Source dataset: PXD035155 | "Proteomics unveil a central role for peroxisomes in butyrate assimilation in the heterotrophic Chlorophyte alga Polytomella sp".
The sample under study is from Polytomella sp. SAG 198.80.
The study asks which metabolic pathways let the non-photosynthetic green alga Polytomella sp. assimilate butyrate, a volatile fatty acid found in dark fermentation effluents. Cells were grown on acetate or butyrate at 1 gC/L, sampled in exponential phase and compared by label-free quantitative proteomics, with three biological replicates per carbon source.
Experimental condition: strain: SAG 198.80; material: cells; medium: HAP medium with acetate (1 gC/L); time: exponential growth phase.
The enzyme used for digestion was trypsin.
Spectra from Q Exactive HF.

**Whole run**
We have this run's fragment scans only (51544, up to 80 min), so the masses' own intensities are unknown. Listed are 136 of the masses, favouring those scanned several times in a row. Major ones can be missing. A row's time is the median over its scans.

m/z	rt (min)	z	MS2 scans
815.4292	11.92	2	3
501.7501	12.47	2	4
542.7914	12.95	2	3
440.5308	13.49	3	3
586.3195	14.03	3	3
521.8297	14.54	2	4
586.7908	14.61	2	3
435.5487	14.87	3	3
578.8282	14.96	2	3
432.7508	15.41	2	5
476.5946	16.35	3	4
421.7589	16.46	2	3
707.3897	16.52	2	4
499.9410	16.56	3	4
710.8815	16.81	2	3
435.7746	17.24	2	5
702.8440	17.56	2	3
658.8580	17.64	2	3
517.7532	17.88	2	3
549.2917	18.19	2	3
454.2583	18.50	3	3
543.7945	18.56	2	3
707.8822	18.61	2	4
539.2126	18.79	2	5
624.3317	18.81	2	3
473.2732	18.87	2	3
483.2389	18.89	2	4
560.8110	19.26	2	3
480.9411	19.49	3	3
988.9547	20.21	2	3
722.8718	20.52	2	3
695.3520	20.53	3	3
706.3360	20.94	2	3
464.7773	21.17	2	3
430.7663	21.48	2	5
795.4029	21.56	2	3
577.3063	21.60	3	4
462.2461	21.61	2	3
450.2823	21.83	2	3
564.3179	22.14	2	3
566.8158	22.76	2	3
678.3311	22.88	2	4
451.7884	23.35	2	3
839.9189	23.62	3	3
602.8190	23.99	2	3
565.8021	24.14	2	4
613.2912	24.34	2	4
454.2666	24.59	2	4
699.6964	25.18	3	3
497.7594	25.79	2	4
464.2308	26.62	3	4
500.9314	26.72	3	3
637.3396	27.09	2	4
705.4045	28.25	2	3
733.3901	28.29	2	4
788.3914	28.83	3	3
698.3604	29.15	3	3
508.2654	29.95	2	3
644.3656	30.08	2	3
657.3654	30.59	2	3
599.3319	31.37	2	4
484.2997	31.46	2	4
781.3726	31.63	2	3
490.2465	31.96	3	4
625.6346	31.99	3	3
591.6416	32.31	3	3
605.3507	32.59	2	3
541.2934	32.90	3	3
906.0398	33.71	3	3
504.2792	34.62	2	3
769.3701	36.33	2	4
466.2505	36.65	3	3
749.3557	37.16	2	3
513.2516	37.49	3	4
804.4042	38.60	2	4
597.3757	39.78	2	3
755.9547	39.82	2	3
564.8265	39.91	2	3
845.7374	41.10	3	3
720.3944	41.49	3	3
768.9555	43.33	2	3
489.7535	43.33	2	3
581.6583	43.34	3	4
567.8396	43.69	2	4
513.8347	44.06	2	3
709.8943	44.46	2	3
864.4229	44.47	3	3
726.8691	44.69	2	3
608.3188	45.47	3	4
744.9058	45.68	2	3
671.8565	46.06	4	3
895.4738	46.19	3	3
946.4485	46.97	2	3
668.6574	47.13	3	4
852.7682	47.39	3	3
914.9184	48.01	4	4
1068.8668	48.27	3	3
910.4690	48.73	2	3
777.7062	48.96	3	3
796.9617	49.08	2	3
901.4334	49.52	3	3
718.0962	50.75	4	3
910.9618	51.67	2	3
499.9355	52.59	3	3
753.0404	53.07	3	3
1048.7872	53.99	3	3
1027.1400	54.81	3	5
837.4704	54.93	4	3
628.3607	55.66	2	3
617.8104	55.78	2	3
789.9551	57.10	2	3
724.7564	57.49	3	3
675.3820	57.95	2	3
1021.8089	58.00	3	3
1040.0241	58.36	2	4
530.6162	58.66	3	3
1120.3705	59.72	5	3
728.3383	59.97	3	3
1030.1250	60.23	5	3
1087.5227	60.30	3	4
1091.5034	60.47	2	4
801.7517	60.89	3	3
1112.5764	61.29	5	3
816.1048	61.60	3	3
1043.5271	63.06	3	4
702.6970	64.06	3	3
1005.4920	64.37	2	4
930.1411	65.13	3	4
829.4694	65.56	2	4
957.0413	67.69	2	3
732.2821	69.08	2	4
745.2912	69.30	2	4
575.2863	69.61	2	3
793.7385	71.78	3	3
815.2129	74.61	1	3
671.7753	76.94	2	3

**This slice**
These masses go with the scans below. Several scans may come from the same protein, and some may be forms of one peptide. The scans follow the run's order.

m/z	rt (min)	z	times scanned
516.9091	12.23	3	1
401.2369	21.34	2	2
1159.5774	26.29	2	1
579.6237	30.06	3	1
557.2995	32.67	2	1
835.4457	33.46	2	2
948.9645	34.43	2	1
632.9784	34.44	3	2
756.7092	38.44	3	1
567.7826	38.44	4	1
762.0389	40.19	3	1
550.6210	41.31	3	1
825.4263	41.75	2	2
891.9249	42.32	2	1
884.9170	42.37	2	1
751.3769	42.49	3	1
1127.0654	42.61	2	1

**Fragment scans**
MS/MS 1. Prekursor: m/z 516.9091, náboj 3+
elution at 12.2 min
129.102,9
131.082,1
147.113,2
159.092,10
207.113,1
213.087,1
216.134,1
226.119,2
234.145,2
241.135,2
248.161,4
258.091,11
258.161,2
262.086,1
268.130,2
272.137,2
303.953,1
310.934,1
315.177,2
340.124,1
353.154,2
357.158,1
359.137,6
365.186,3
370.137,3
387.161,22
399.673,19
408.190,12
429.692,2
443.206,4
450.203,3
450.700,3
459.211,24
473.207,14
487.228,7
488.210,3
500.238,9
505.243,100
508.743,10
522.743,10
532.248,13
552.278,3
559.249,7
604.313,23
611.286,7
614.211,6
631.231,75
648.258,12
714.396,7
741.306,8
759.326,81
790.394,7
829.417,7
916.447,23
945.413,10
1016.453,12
Peaks accounted for:
  129.102 y(1)-18
  147.113 y(1)
  159.092 imm. W
  248.161 y(2)
  258.091 internal-PC[Carbamidomethyl]
  262.086 internal-C[Carbamidomethyl]T
  272.137 b(2)
  357.158 internal-VPC[Carbamidomethyl]
  359.137 internal-PC[Carbamidomethyl]T
  370.137 b(3)-17
  387.161 b(3)
  408.190 y(3)
  473.207 b(7)^2
  487.228 y(4)-18
  488.210 y(4)-17
  505.243 y(4)
  508.743 y(8)-17^2
  522.743 b(8)^2
  559.249 internal-EDKW
  604.313 y(5)
  614.211 b(5)-17
  631.231 b(5)
  759.326 b(6)
  790.394 y(6)
  945.413 b(7)
Candidate: RDDEDKWVPC[Carbamidomethyl]TK
Match confidence: 99%

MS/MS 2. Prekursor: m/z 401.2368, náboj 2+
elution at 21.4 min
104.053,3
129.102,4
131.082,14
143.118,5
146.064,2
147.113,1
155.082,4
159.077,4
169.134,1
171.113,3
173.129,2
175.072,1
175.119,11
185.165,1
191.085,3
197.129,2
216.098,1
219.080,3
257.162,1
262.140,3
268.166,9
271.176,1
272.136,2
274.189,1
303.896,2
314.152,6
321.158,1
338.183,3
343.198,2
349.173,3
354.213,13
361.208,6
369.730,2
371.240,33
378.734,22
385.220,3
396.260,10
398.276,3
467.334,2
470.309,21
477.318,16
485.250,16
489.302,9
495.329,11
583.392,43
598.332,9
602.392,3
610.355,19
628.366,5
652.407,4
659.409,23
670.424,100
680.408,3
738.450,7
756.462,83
Peaks accounted for:
  104.053 imm. M
  169.134 internal-VP-28
  175.119 y(1)
  191.085 a(2)
  197.129 internal-VP
  219.080 b(2)
  257.162 y(2)-17
  274.189 y(2)
  314.152 b(3)-18
  354.213 y(3)-17
  371.240 y(3)
  470.309 y(4)
  583.392 y(5)
  670.424 y(6)
Candidate: MSLVPVR
Match confidence: 99%

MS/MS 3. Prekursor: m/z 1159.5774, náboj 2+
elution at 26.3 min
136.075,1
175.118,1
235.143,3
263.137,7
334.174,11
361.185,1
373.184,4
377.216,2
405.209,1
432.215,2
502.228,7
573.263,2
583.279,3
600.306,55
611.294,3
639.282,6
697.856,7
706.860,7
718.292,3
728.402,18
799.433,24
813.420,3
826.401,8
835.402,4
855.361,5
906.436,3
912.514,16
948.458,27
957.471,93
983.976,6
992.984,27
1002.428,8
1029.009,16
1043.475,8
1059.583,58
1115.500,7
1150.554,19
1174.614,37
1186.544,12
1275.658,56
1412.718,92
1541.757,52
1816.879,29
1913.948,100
Peaks accounted for:
  136.075 imm. Y
  175.118 y(1)
  235.143 a(2)
  263.137 b(2)
  334.174 b(3)
  361.185 y(3)
  373.184 internal-PFQ
  377.216 a(4)
  405.209 b(4)
  432.215 y(4)
  502.228 internal-PFQE
  583.279 y(6)-17
  600.306 y(6)
  639.282 internal-PFQEH
  697.856 y(13)-18^2
  706.860 y(13)^2
  728.402 y(7)
  799.433 y(8)
  826.401 y(15)-18^2
  835.402 y(15)^2
  906.436 b(8)
  912.514 y(9)
  948.458 y(17)-18^2
  957.471 y(17)^2
  983.976 y(18)-18^2
  992.984 y(18)^2
  1043.475 b(9)
  1059.583 y(10)
  1150.554 precursor-18^2
  1174.614 y(11)
  1275.658 y(12)
  1412.718 y(13)
  1541.757 y(14)
  1816.879 y(16)
  1913.948 y(17)
Candidate: YVAAPFQEHTDFLAKPAAGER
Match confidence: 99%

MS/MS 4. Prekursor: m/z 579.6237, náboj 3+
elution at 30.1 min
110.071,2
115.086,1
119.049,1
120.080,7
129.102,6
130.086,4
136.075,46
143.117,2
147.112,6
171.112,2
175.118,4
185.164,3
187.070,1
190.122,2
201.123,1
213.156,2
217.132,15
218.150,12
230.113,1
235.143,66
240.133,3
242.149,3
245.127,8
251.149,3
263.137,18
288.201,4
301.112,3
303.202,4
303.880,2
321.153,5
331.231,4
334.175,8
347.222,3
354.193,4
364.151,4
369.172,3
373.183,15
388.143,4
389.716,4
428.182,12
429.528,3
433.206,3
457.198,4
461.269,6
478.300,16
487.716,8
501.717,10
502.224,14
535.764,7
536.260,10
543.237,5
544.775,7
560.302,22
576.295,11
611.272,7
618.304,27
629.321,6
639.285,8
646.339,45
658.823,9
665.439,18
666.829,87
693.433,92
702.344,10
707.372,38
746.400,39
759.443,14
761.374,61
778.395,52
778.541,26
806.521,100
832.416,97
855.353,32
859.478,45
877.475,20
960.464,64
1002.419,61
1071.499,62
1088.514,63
Relative to scan 3, the neutral mass is about 581.29 Da lighter. Shared peaks include that scan's b(2) and b(3). Moved by the same mass, divided by the ion's charge: that scan's y(7) to 147.112 (y(1) here), y(9) to 331.231 (y(3) here), y(10) to 478.300 (y(4) here), y(14) to 960.464 (y(8) here), y(17)^2 to 666.829 (y(11)^2 here).
Peaks accounted for:
  110.071 imm. H
  120.080 imm. F
  129.102 y(1)-18
  130.086 y(1)-17
  136.075 imm. Y
  147.112 y(1)
  201.123 y(2)-17
  218.150 y(2)
  235.143 a(2)
  240.133 internal-AAP
  242.149 internal-VAA
  245.127 b(2)-18
  263.137 b(2)
  331.231 y(3)
  334.175 b(3)
  364.151 internal-TDF
  373.183 internal-PFQ
  461.269 y(4)-17
  478.300 y(4)
  502.224 internal-PFQE
  535.764 y(9)-18^2
  536.260 y(9)-17^2
  544.775 y(9)^2
  576.295 y(5)-17
  618.304 y(10)^2
  639.285 internal-PFQEH
  666.829 y(11)^2
  702.344 y(12)^2
  778.395 y(14)-18^2
  960.464 y(8)
  1071.499 y(9)-17
Candidate: YVAAPFQEHTDFLAK
Match confidence: 99%

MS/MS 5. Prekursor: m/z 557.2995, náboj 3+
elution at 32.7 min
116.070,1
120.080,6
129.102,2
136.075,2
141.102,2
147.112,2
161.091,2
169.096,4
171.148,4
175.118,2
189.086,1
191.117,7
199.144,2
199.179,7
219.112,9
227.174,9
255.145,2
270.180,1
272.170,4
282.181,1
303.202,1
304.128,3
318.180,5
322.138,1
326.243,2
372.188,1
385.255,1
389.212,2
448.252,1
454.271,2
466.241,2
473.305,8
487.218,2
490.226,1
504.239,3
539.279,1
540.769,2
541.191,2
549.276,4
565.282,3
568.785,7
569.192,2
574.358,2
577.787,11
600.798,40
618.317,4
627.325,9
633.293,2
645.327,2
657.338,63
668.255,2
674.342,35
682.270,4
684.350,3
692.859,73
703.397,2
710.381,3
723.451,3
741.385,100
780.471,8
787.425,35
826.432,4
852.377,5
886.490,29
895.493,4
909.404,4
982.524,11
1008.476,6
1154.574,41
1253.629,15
Peaks accounted for:
  120.080 imm. F
  129.102 y(1)-18
  147.112 y(1)
  191.117 a(2)
  219.112 b(2)
  270.180 internal-LGV
  303.202 y(3)
  318.180 b(3)
  448.252 y(9)^2
  473.305 y(5)
  540.769 y(11)-17^2
  549.276 y(11)^2
  568.785 y(12)-18^2
  577.787 y(12)^2
  618.317 y(13)-18^2
  627.325 y(13)^2
  684.350 b(14)^2
  723.451 y(7)
  780.471 y(8)
  895.493 y(9)
  982.524 y(10)
  1154.574 y(12)
  1253.629 y(13)
Candidate: AFVVVGDSN[Deamidated]GHIGLGVK
Match confidence: 99%

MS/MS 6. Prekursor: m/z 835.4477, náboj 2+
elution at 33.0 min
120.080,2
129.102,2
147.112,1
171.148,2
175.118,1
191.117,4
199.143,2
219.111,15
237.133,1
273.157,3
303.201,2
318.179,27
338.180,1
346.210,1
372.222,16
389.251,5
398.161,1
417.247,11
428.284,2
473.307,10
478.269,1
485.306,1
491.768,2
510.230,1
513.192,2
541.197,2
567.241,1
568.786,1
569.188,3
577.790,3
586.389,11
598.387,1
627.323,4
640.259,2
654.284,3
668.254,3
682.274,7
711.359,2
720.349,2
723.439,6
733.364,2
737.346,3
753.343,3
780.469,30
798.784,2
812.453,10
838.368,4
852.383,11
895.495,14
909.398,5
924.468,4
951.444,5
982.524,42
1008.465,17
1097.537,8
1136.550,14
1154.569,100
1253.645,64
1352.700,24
The same neutral mass as scan 5, at another charge and at about the same time. The peaks in common include that scan's y(7), y(8), y(9), y(10), y(12), y(12)^2, y(13) and y(13)^2.
Peaks accounted for:
  120.080 imm. F
  129.102 y(1)-18
  147.112 y(1)
  171.148 internal-VV-28
  191.117 a(2)
  199.143 internal-VV
  219.111 b(2)
  303.201 y(3)
  318.179 b(3)
  346.210 internal-FVV
  389.251 a(4)
  417.247 b(4)
  473.307 y(5)
  491.768 y(10)^2
  568.786 y(12)-18^2
  577.790 y(12)^2
  586.389 y(6)
  627.323 y(13)^2
  723.439 y(7)
  780.469 y(8)
  895.495 y(9)
  982.524 y(10)
  1136.550 y(12)-18
  1154.569 y(12)
  1253.645 y(13)
  1352.700 y(14)
Candidate: AFVVVGDSN[Deamidated]GHIGLGVK
Match confidence: 99%

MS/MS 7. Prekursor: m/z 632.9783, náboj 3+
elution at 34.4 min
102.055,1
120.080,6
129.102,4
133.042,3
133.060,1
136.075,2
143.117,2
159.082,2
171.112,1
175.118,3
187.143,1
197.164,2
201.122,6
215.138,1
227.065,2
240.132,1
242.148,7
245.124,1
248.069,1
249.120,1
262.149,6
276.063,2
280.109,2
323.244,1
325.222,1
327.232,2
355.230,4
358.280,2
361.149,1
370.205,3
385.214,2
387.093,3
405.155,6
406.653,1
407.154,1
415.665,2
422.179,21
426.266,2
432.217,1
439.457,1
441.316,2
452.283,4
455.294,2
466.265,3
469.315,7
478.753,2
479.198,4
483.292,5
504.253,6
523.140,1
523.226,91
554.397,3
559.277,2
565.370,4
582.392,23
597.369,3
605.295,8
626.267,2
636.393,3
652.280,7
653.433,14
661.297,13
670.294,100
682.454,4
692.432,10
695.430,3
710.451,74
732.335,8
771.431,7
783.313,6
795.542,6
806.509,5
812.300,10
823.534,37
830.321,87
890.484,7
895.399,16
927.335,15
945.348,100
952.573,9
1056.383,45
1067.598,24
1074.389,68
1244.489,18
Peaks accounted for:
  102.055 imm. E
  120.080 imm. F
  133.042 imm. C(cam)
  143.117 internal-GI-28
  171.112 internal-GI
  175.118 y(1)
  242.148 internal-LQ
  245.124 y(2)-17
  248.069 internal-C[Carbamidomethyl]S
  249.120 internal-FT
  262.149 y(2)
  276.063 internal-DC[Carbamidomethyl]
  323.244 b(3)-18
  355.230 internal-LQL
  370.205 internal-QLAG
  405.155 y(3)-17
  407.154 y(6)-17^2
  415.665 y(6)^2
  422.179 y(3)
  426.266 internal-LQLA
  452.283 b(4)-17
  523.226 y(4)
  554.397 a(5)
  565.370 b(5)-17
  582.392 b(5)
  652.280 y(5)-18
  653.433 b(6)
  670.294 y(5)
  682.454 a(7)
  710.451 b(7)
  795.542 a(8)
  806.509 b(8)-17
  823.534 b(8)
  830.321 y(6)
  927.335 y(7)-18
  945.348 y(7)
  952.573 b(9)
  1056.383 y(8)-18
  1067.598 b(10)
  1074.389 y(8)
  1244.489 y(10)
Candidate: KVLQLAGIEDC[Carbamidomethyl]FTC[Carbamidomethyl]SR
Match confidence: 99%

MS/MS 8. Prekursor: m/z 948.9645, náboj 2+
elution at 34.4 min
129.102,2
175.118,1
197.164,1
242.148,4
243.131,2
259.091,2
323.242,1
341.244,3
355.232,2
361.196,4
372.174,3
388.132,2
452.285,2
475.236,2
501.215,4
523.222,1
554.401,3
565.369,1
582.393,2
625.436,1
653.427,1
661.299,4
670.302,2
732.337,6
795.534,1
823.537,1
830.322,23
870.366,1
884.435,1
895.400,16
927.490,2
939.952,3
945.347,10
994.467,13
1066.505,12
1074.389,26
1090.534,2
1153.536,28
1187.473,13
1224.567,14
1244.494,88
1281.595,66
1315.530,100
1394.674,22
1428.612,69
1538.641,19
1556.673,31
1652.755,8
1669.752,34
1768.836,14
The same neutral mass as scan 7, at another charge and at about the same time. The peaks in common include that scan's b(6), b(8), y(1), y(4), y(6), y(7), y(8) and y(10).
Peaks accounted for:
  175.118 y(1)
  242.148 internal-LQ
  243.131 internal-IE
  323.242 b(3)-18
  355.232 internal-LQL
  452.285 b(4)-17
  523.222 y(4)
  554.401 a(5)
  565.369 b(5)-17
  582.393 b(5)
  625.436 a(6)
  653.427 b(6)
  795.534 a(8)
  823.537 b(8)
  830.322 y(6)
  939.952 precursor-18^2
  945.347 y(7)
  1074.389 y(8)
  1187.473 y(9)
  1244.494 y(10)
  1315.530 y(11)
  1428.612 y(12)
  1556.673 y(13)
  1669.752 y(14)
  1768.836 y(15)
Candidate: KVLQLAGIEDC[Carbamidomethyl]FTC[Carbamidomethyl]SR
Match confidence: 99%

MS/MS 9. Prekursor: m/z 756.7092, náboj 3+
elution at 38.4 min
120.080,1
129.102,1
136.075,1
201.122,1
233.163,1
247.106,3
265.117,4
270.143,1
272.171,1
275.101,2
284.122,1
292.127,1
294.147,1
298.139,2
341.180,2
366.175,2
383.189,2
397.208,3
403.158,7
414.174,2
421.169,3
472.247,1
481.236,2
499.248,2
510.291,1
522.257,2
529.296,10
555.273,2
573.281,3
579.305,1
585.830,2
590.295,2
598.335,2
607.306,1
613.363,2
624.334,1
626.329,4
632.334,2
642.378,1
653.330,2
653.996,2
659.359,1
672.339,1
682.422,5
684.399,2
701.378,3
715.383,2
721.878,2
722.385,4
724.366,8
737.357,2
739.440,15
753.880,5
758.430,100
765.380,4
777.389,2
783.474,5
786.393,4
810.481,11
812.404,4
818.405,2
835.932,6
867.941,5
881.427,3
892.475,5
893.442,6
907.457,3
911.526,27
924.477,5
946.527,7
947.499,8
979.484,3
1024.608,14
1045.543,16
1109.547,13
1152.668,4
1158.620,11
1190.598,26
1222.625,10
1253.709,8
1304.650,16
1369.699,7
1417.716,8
Peaks accounted for:
  120.080 imm. F
  129.102 y(1)-18
  136.075 imm. Y
  265.117 a(2)
  275.101 b(2)-18
  294.147 y(2)
  383.189 y(6)^2
  403.158 b(3)-18
  421.169 b(3)
  522.257 y(4)
  555.273 y(10)^2
  573.281 y(5)-64
  701.378 y(6)-64
  721.878 y(13)-64^2
  753.880 y(13)^2
  765.380 y(6)
  818.405 y(14)^2
  835.932 y(15)-64^2
  867.941 y(15)^2
  892.475 y(16)-64^2
  924.477 y(16)^2
  979.484 b(17)-17^2
  1045.543 y(10)-64
  1109.547 y(10)
  1222.625 y(11)
  1369.699 y(12)
Candidate: EYQIVEHFLGSSLKDEVM[Oxidation]K
Match confidence: 99%

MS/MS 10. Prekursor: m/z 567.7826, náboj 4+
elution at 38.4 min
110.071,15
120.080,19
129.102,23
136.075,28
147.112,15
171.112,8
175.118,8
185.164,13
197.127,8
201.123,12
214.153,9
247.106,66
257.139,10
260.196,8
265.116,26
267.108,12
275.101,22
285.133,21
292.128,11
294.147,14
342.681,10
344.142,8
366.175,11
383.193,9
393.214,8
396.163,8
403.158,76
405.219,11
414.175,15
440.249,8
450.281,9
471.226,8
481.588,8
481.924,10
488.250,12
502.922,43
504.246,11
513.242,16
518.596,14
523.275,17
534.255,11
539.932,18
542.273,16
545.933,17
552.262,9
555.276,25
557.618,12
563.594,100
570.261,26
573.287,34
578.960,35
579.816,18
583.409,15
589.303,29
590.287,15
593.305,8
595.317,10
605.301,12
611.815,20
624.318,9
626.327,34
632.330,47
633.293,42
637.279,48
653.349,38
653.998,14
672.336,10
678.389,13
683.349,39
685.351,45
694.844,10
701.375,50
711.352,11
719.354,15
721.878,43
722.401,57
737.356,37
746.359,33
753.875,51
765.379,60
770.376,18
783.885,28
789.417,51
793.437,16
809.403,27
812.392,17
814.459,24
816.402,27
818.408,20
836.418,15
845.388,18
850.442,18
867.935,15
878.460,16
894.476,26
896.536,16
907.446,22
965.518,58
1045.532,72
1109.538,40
The same neutral mass as scan 9, in a different charge state and at about the same time. Recurring here: that scan's y(2), y(6), y(6)^2, y(10), y(10)^2, y(13)^2, y(14)^2 and y(15)^2.
Peaks accounted for:
  110.071 imm. H
  120.080 imm. F
  129.102 y(1)-18
  136.075 imm. Y
  147.112 y(1)
  265.116 a(2)
  275.101 b(2)-18
  294.147 y(2)
  344.142 internal-DEV
  366.175 internal-VEH
  383.193 y(6)^2
  393.214 y(3)
  396.163 internal-EHF-18
  403.158 b(3)-18
  414.175 internal-EHF
  502.922 y(13)^3
  504.246 y(4)-18
  513.242 internal-VEHF
  523.275 y(10)-64^2
  534.255 b(4)
  545.933 y(14)^3
  555.276 y(10)^2
  573.287 y(5)-64
  578.960 y(15)^3
  579.816 y(11)-64^2
  611.815 y(11)^2
  637.279 y(5)
  653.349 y(12)-64^2
  685.351 y(12)^2
  701.375 y(6)-64
  721.878 y(13)-64^2
  753.875 y(13)^2
  765.379 y(6)
  809.403 y(14)-18^2
  814.459 y(7)-64
  818.408 y(14)^2
  867.935 y(15)^2
  878.460 y(7)
  1109.538 y(10)
Candidate: EYQIVEHFLGSSLKDEVM[Oxidation]K
Match confidence: 99%

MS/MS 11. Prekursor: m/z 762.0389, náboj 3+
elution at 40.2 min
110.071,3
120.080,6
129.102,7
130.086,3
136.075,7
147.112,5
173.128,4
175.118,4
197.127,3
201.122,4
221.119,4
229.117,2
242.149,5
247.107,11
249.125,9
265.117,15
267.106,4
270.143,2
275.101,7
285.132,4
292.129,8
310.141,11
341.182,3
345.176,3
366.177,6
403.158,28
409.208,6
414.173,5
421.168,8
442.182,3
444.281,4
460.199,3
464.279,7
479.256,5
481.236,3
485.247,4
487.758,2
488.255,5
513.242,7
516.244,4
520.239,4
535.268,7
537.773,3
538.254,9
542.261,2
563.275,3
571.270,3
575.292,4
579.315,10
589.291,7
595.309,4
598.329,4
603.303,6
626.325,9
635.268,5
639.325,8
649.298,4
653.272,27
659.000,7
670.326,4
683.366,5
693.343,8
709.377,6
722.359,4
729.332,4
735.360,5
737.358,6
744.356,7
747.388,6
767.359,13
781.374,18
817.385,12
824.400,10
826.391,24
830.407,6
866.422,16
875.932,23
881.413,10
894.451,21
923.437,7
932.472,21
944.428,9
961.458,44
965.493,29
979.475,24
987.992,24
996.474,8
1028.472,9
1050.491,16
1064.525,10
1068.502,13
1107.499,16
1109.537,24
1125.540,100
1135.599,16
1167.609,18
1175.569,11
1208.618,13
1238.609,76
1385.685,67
Against scan 9, this peptide measures about 15.99 Da heavier. Shared peaks include scan 9's b(3). Moved by the same mass, divided by the ion's charge: scan 9's y(2) to 310.141, y(4) to 538.254, y(6) to 781.374, y(10) to 1125.540, y(10)^2 to 563.275.
Peaks accounted for:
  110.071 imm. H
  120.080 imm. F
  129.102 y(1)-18
  130.086 y(1)-17
  136.075 imm. Y
  147.112 y(1)
  173.128 internal-SL-28
  201.122 internal-SL
  229.117 internal-VE
  242.149 internal-QI
  265.117 a(2)
  267.106 internal-EH
  275.101 b(2)-18
  285.132 internal-HF
  292.129 y(2)-18
  310.141 y(2)
  345.176 internal-LGSS
  366.177 internal-VEH
  403.158 b(3)-18
  409.208 y(3)
  414.173 internal-EHF
  421.168 b(3)
  479.256 internal-IVEH
  513.242 internal-VEHF
  516.244 b(4)-18
  520.239 y(4)-18
  538.254 y(4)
  563.275 y(10)^2
  635.268 y(5)-18
  653.272 y(5)
  693.343 y(12)^2
  744.356 b(6)-18
  781.374 y(6)
  817.385 y(14)-18^2
  826.391 y(14)^2
  875.932 y(15)^2
  881.413 b(7)-18
  894.451 y(7)
  932.472 y(16)^2
  979.475 b(17)-17^2
  987.992 b(17)^2
  1028.472 b(8)-18
  1050.491 y(9)-18
  1068.502 y(9)
  1125.540 y(10)
  1238.609 y(11)
  1385.685 y(12)
Candidate: EYQIVEHFLGSSLKDEVM[Dioxidation]K
Match confidence: 90%

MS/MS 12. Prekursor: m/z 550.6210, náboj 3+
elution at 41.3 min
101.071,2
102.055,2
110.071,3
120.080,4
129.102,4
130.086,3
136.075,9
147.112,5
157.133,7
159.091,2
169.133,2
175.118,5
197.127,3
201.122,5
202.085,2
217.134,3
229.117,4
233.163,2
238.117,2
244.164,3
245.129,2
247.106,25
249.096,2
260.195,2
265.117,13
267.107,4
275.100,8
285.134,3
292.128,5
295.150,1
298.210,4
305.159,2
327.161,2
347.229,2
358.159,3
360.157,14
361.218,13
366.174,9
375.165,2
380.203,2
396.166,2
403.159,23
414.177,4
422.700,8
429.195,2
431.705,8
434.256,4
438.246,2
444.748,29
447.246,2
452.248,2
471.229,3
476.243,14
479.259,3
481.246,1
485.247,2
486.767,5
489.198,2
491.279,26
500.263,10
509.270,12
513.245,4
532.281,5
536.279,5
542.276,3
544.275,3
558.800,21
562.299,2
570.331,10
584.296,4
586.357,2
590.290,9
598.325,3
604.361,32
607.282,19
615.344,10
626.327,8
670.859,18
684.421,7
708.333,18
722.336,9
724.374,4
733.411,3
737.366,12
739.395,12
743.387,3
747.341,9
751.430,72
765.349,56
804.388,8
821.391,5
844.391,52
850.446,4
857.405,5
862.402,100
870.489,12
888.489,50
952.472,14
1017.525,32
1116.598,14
Compared with scan 10, this peptide measures about 618.26 Da lighter. Shared peaks include scan 10's y(1). Shifted by that mass, divided by the ion's charge: scan 10's y(7) to 260.195 (y(2) here), y(10) to 491.279 (y(5) here), y(13)^2 to 444.748 (y(8)^2 here), y(14)^2 to 509.270 (y(9)^2 here), y(15)^2 to 558.800 (y(10)^2 here).
Peaks accounted for:
  101.071 imm. Q
  102.055 a(1)
  110.071 imm. H
  120.080 imm. F
  129.102 y(1)-18
  130.086 y(1)-17
  136.075 imm. Y
  147.112 y(1)
  201.122 internal-SL
  229.117 internal-VE
  249.096 internal-EH-18
  260.195 y(2)
  265.117 a(2)
  267.107 internal-EH
  275.100 b(2)-18
  285.134 internal-HF
  292.128 internal-YQ
  347.229 y(3)
  366.174 internal-VEH
  396.166 internal-EHF-18
  403.159 b(3)-18
  414.177 internal-EHF
  434.256 y(4)
  444.748 y(8)^2
  479.259 internal-IVEH
  491.279 y(5)
  500.263 y(9)-18^2
  509.270 y(9)^2
  513.245 internal-VEHF
  558.800 y(10)^2
  586.357 y(6)-18
  604.361 y(6)
  615.344 y(11)^2
  670.859 y(12)-17^2
  733.411 y(7)-18
  751.430 y(7)
  888.489 y(8)
  1017.525 y(9)
  1116.598 y(10)
Candidate: EYQIVEHFLGSSLK
Match confidence: 99%

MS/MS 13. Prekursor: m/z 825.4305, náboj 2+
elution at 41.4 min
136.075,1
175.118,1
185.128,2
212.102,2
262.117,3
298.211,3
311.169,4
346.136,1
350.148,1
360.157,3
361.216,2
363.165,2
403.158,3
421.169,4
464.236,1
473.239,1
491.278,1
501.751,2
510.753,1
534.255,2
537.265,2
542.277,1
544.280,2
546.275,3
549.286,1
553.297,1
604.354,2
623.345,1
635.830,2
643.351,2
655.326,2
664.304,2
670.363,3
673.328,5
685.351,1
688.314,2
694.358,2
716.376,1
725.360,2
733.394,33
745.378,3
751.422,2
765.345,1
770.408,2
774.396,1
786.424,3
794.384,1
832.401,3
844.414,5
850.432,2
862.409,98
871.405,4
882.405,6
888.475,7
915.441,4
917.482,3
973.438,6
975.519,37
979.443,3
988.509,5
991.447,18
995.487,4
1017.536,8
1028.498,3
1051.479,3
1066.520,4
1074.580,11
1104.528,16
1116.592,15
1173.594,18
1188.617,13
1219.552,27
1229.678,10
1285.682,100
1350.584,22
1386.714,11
The same neutral mass as scan 12, in a different charge state and at about the same time. Shared peaks include that scan's y(5), y(6), y(7), y(8), y(9) and y(10).
Peaks accounted for:
  136.075 imm. Y
  403.158 b(3)-18
  421.169 b(3)
  491.278 y(5)
  534.255 b(4)
  604.354 y(6)
  670.363 y(12)-18^2
  751.422 y(7)
  882.405 b(7)-17
  888.475 y(8)
  1017.536 y(9)
  1116.592 y(10)
  1229.678 y(11)
Candidate: EYQIVEHFLGSSLK
Match confidence: 90%

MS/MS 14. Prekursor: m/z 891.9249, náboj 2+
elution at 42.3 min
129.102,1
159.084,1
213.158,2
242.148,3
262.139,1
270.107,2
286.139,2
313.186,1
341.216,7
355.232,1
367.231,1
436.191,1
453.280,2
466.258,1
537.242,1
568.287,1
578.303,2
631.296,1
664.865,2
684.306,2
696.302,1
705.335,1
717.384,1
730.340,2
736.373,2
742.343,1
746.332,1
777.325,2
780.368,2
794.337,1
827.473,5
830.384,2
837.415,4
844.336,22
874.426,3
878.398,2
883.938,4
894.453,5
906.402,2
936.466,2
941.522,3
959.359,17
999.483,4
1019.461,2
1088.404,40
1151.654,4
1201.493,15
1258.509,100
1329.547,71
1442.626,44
Peaks accounted for:
  213.158 b(2)
  242.148 internal-LQ
  313.186 internal-QLA
  341.216 b(3)
  355.232 internal-LQL
  436.191 y(3)
  537.242 y(4)
  684.306 y(5)
  777.325 y(13)-17^2
  844.336 y(6)
  959.359 y(7)
  1088.404 y(8)
  1201.493 y(9)
  1258.509 y(10)
  1329.547 y(11)
  1442.626 y(12)
Candidate: VLQLAGIEDC[Carbamidomethyl]FTC[Propionamide]SR
Match confidence: 70%

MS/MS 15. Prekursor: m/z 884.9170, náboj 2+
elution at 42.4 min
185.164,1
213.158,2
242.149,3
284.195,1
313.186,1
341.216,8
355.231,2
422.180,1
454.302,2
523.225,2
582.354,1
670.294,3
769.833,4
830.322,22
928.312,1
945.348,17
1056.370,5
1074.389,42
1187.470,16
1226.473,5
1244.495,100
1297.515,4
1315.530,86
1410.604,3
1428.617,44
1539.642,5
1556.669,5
Relative to scan 7, the neutral mass is about 128.09 Da lighter. The peaks in common include scan 7's y(3), y(4), y(5), y(6), y(7), y(8) and y(10). Moved by the same mass: scan 7's b(5) to 454.302 (b(4) here), b(7) to 582.354 (b(6) here).
Peaks accounted for:
  185.164 a(2)
  213.158 b(2)
  242.149 internal-LQ
  313.186 internal-QLA
  341.216 b(3)
  355.231 internal-LQL
  422.180 y(3)
  454.302 b(4)
  523.225 y(4)
  582.354 b(6)
  670.294 y(5)
  769.833 y(13)-18^2
  830.322 y(6)
  928.312 y(7)-17
  945.348 y(7)
  1056.370 y(8)-18
  1074.389 y(8)
  1187.470 y(9)
  1226.473 y(10)-18
  1244.495 y(10)
  1297.515 y(11)-18
  1315.530 y(11)
  1410.604 y(12)-18
  1428.617 y(12)
  1539.642 y(13)-17
  1556.669 y(13)
Candidate: VLQLAGIEDC[Carbamidomethyl]FTC[Carbamidomethyl]SR
Match confidence: 99%

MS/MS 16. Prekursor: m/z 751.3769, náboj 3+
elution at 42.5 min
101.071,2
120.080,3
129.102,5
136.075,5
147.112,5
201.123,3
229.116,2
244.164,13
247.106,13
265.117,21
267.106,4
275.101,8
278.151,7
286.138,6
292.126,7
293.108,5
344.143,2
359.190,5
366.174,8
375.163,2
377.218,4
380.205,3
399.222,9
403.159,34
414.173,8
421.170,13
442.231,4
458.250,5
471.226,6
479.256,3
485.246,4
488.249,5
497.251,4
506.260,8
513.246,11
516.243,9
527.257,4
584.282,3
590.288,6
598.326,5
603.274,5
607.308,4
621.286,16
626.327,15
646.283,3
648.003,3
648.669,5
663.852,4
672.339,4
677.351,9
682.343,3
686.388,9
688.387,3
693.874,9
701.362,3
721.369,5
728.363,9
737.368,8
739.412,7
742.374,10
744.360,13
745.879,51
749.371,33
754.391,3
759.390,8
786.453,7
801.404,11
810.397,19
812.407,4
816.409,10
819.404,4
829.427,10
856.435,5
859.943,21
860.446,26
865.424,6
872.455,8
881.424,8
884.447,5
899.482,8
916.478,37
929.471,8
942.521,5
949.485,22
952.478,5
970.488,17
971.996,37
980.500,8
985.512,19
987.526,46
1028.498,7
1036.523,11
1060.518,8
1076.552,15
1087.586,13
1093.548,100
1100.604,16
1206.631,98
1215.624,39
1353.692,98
Relative to scan 10, this peptide measures about 15.99 Da lighter. The peaks in common include scan 10's y(1). Shifted by that mass: scan 10's y(2) to 278.151, y(3) to 377.218, y(5) to 621.286, y(6) to 749.371, y(10) to 1093.548.
Peaks accounted for:
  101.071 imm. Q
  120.080 imm. F
  129.102 y(1)-18
  136.075 imm. Y
  147.112 y(1)
  201.123 internal-SL
  229.116 internal-VE
  265.117 a(2)
  267.106 internal-EH
  275.101 b(2)-18
  278.151 y(2)
  292.126 internal-YQ
  293.108 b(2)
  344.143 internal-DEV
  366.174 internal-VEH
  377.218 y(3)
  403.159 b(3)-18
  414.173 internal-EHF
  421.170 b(3)
  479.256 internal-IVEH
  488.249 y(4)-18
  506.260 y(4)
  516.243 b(4)-18
  527.257 internal-EHFL
  603.274 y(5)-18
  621.286 y(5)
  677.351 y(12)^2
  737.368 y(13)-17^2
  744.360 b(6)-18
  745.879 y(13)^2
  749.371 y(6)
  801.404 y(14)-18^2
  810.397 y(14)^2
  816.409 b(14)^2
  859.943 y(15)^2
  860.446 y(15)^2 iso1
  865.424 b(15)-17^2
  916.478 y(16)^2
  949.485 y(8)
  971.996 y(17)-17^2
  980.500 y(17)^2
  1036.523 y(9)
  1093.548 y(10)
  1206.631 y(11)
  1353.692 y(12)
Candidate: EYQIVEHFLGSSLKDEVMK
Match confidence: 99%

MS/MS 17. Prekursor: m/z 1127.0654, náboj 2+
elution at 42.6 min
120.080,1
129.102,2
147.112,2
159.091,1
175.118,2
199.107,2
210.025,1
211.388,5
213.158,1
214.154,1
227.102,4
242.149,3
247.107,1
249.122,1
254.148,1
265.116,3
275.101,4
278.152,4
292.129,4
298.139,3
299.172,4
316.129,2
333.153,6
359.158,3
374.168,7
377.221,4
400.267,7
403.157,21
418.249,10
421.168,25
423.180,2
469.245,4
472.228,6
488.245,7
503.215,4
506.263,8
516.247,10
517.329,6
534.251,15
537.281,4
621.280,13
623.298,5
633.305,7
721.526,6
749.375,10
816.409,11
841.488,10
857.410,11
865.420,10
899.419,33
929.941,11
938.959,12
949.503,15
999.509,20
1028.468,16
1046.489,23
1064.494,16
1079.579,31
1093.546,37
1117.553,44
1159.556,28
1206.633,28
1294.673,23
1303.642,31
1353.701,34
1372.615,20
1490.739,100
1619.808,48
Peaks accounted for:
  120.080 imm. F
  129.102 y(1)-18
  147.112 y(1)
  213.158 internal-IV
  214.154 internal-QI-28
  242.149 internal-QI
  265.116 a(2)
  275.101 b(2)-18
  278.152 y(2)
  292.129 internal-YQ
  377.221 y(3)
  403.157 b(3)-18
  421.168 b(3)
  488.245 y(4)-18
  506.263 y(4)
  516.247 b(4)-18
  534.251 b(4)
  621.280 y(5)
  749.375 y(6)
  816.409 b(14)^2
  865.420 b(15)-17^2
  899.419 b(7)
  929.941 b(16)-17^2
  949.503 y(8)
  1028.468 b(8)-18
  1046.489 b(8)
  1093.546 y(10)
  1117.553 precursor-18^2
  1159.556 b(9)
  1206.633 y(11)
  1303.642 b(11)
  1353.701 y(12)
  1490.739 y(13)
  1619.808 y(14)
Candidate: EYQIVEHFLGSSLKDEVMK isolated at M+1
Match confidence: 99%

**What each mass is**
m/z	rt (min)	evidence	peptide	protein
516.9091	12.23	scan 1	RDDEDKWVPC[Carbamidomethyl]TK	Small ribosomal subunit protein uS5 (A0A7S0V6W1)
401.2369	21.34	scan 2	MSLVPVR	Small ribosomal subunit protein uS5 (A0A7S0V6W1)
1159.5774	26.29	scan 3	YVAAPFQEHTDFLAKPAAGER	Small ribosomal subunit protein uS5 (A0A7S0V6W1)
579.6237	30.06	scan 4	YVAAPFQEHTDFLAK	Small ribosomal subunit protein uS5 (A0A7S0V6W1)
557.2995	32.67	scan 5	AFVVVGDSN[Deamidated]GHIGLGVK	Small ribosomal subunit protein uS5 (A0A7S0V6W1)
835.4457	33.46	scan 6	AFVVVGDSN[Deamidated]GHIGLGVK	Small ribosomal subunit protein uS5 (A0A7S0V6W1)
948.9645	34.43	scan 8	KVLQLAGIEDC[Carbamidomethyl]FTC[Carbamidomethyl]SR	Small ribosomal subunit protein uS5 (A0A7S0V6W1)
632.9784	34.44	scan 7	KVLQLAGIEDC[Carbamidomethyl]FTC[Carbamidomethyl]SR	Small ribosomal subunit protein uS5 (A0A7S0V6W1)
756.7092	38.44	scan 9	EYQIVEHFLGSSLKDEVM[Oxidation]K	Small ribosomal subunit protein uS5 (A0A7S0V6W1)
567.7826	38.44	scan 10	EYQIVEHFLGSSLKDEVM[Oxidation]K	Small ribosomal subunit protein uS5 (A0A7S0V6W1)
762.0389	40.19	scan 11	EYQIVEHFLGSSLKDEVM[Dioxidation]K	Small ribosomal subunit protein uS5 (A0A7S0V6W1)
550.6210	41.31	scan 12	EYQIVEHFLGSSLK	Small ribosomal subunit protein uS5 (A0A7S0V6W1)
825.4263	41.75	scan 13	EYQIVEHFLGSSLK	Small ribosomal subunit protein uS5 (A0A7S0V6W1)
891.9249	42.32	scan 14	VLQLAGIEDC[Carbamidomethyl]FTC[Propionamide]SR (uncertain)	Small ribosomal subunit protein uS5 (A0A7S0V6W1), if the peptide is right
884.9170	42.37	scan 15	VLQLAGIEDC[Carbamidomethyl]FTC[Carbamidomethyl]SR	Small ribosomal subunit protein uS5 (A0A7S0V6W1)
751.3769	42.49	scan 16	EYQIVEHFLGSSLKDEVMK	Small ribosomal subunit protein uS5 (A0A7S0V6W1)
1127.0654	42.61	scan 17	EYQIVEHFLGSSLKDEVMK isolated at M+1	Small ribosomal subunit protein uS5 (A0A7S0V6W1)

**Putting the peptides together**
- Scans 1, 2, 3, 4, 5, 6, 7, 8, 9, 10, 11, 12, 13, 15, 16 and 17: 9 peptides of Small ribosomal subunit protein uS5 (PPAR00522_LOCUS13820, A0A7S0V6W1, Polytomella parva). These scans cover residues 33-44, 69-87, 105-121, 139-145, 191-206 and 240-260 of its 267 residues. Scan 14 may belong here too.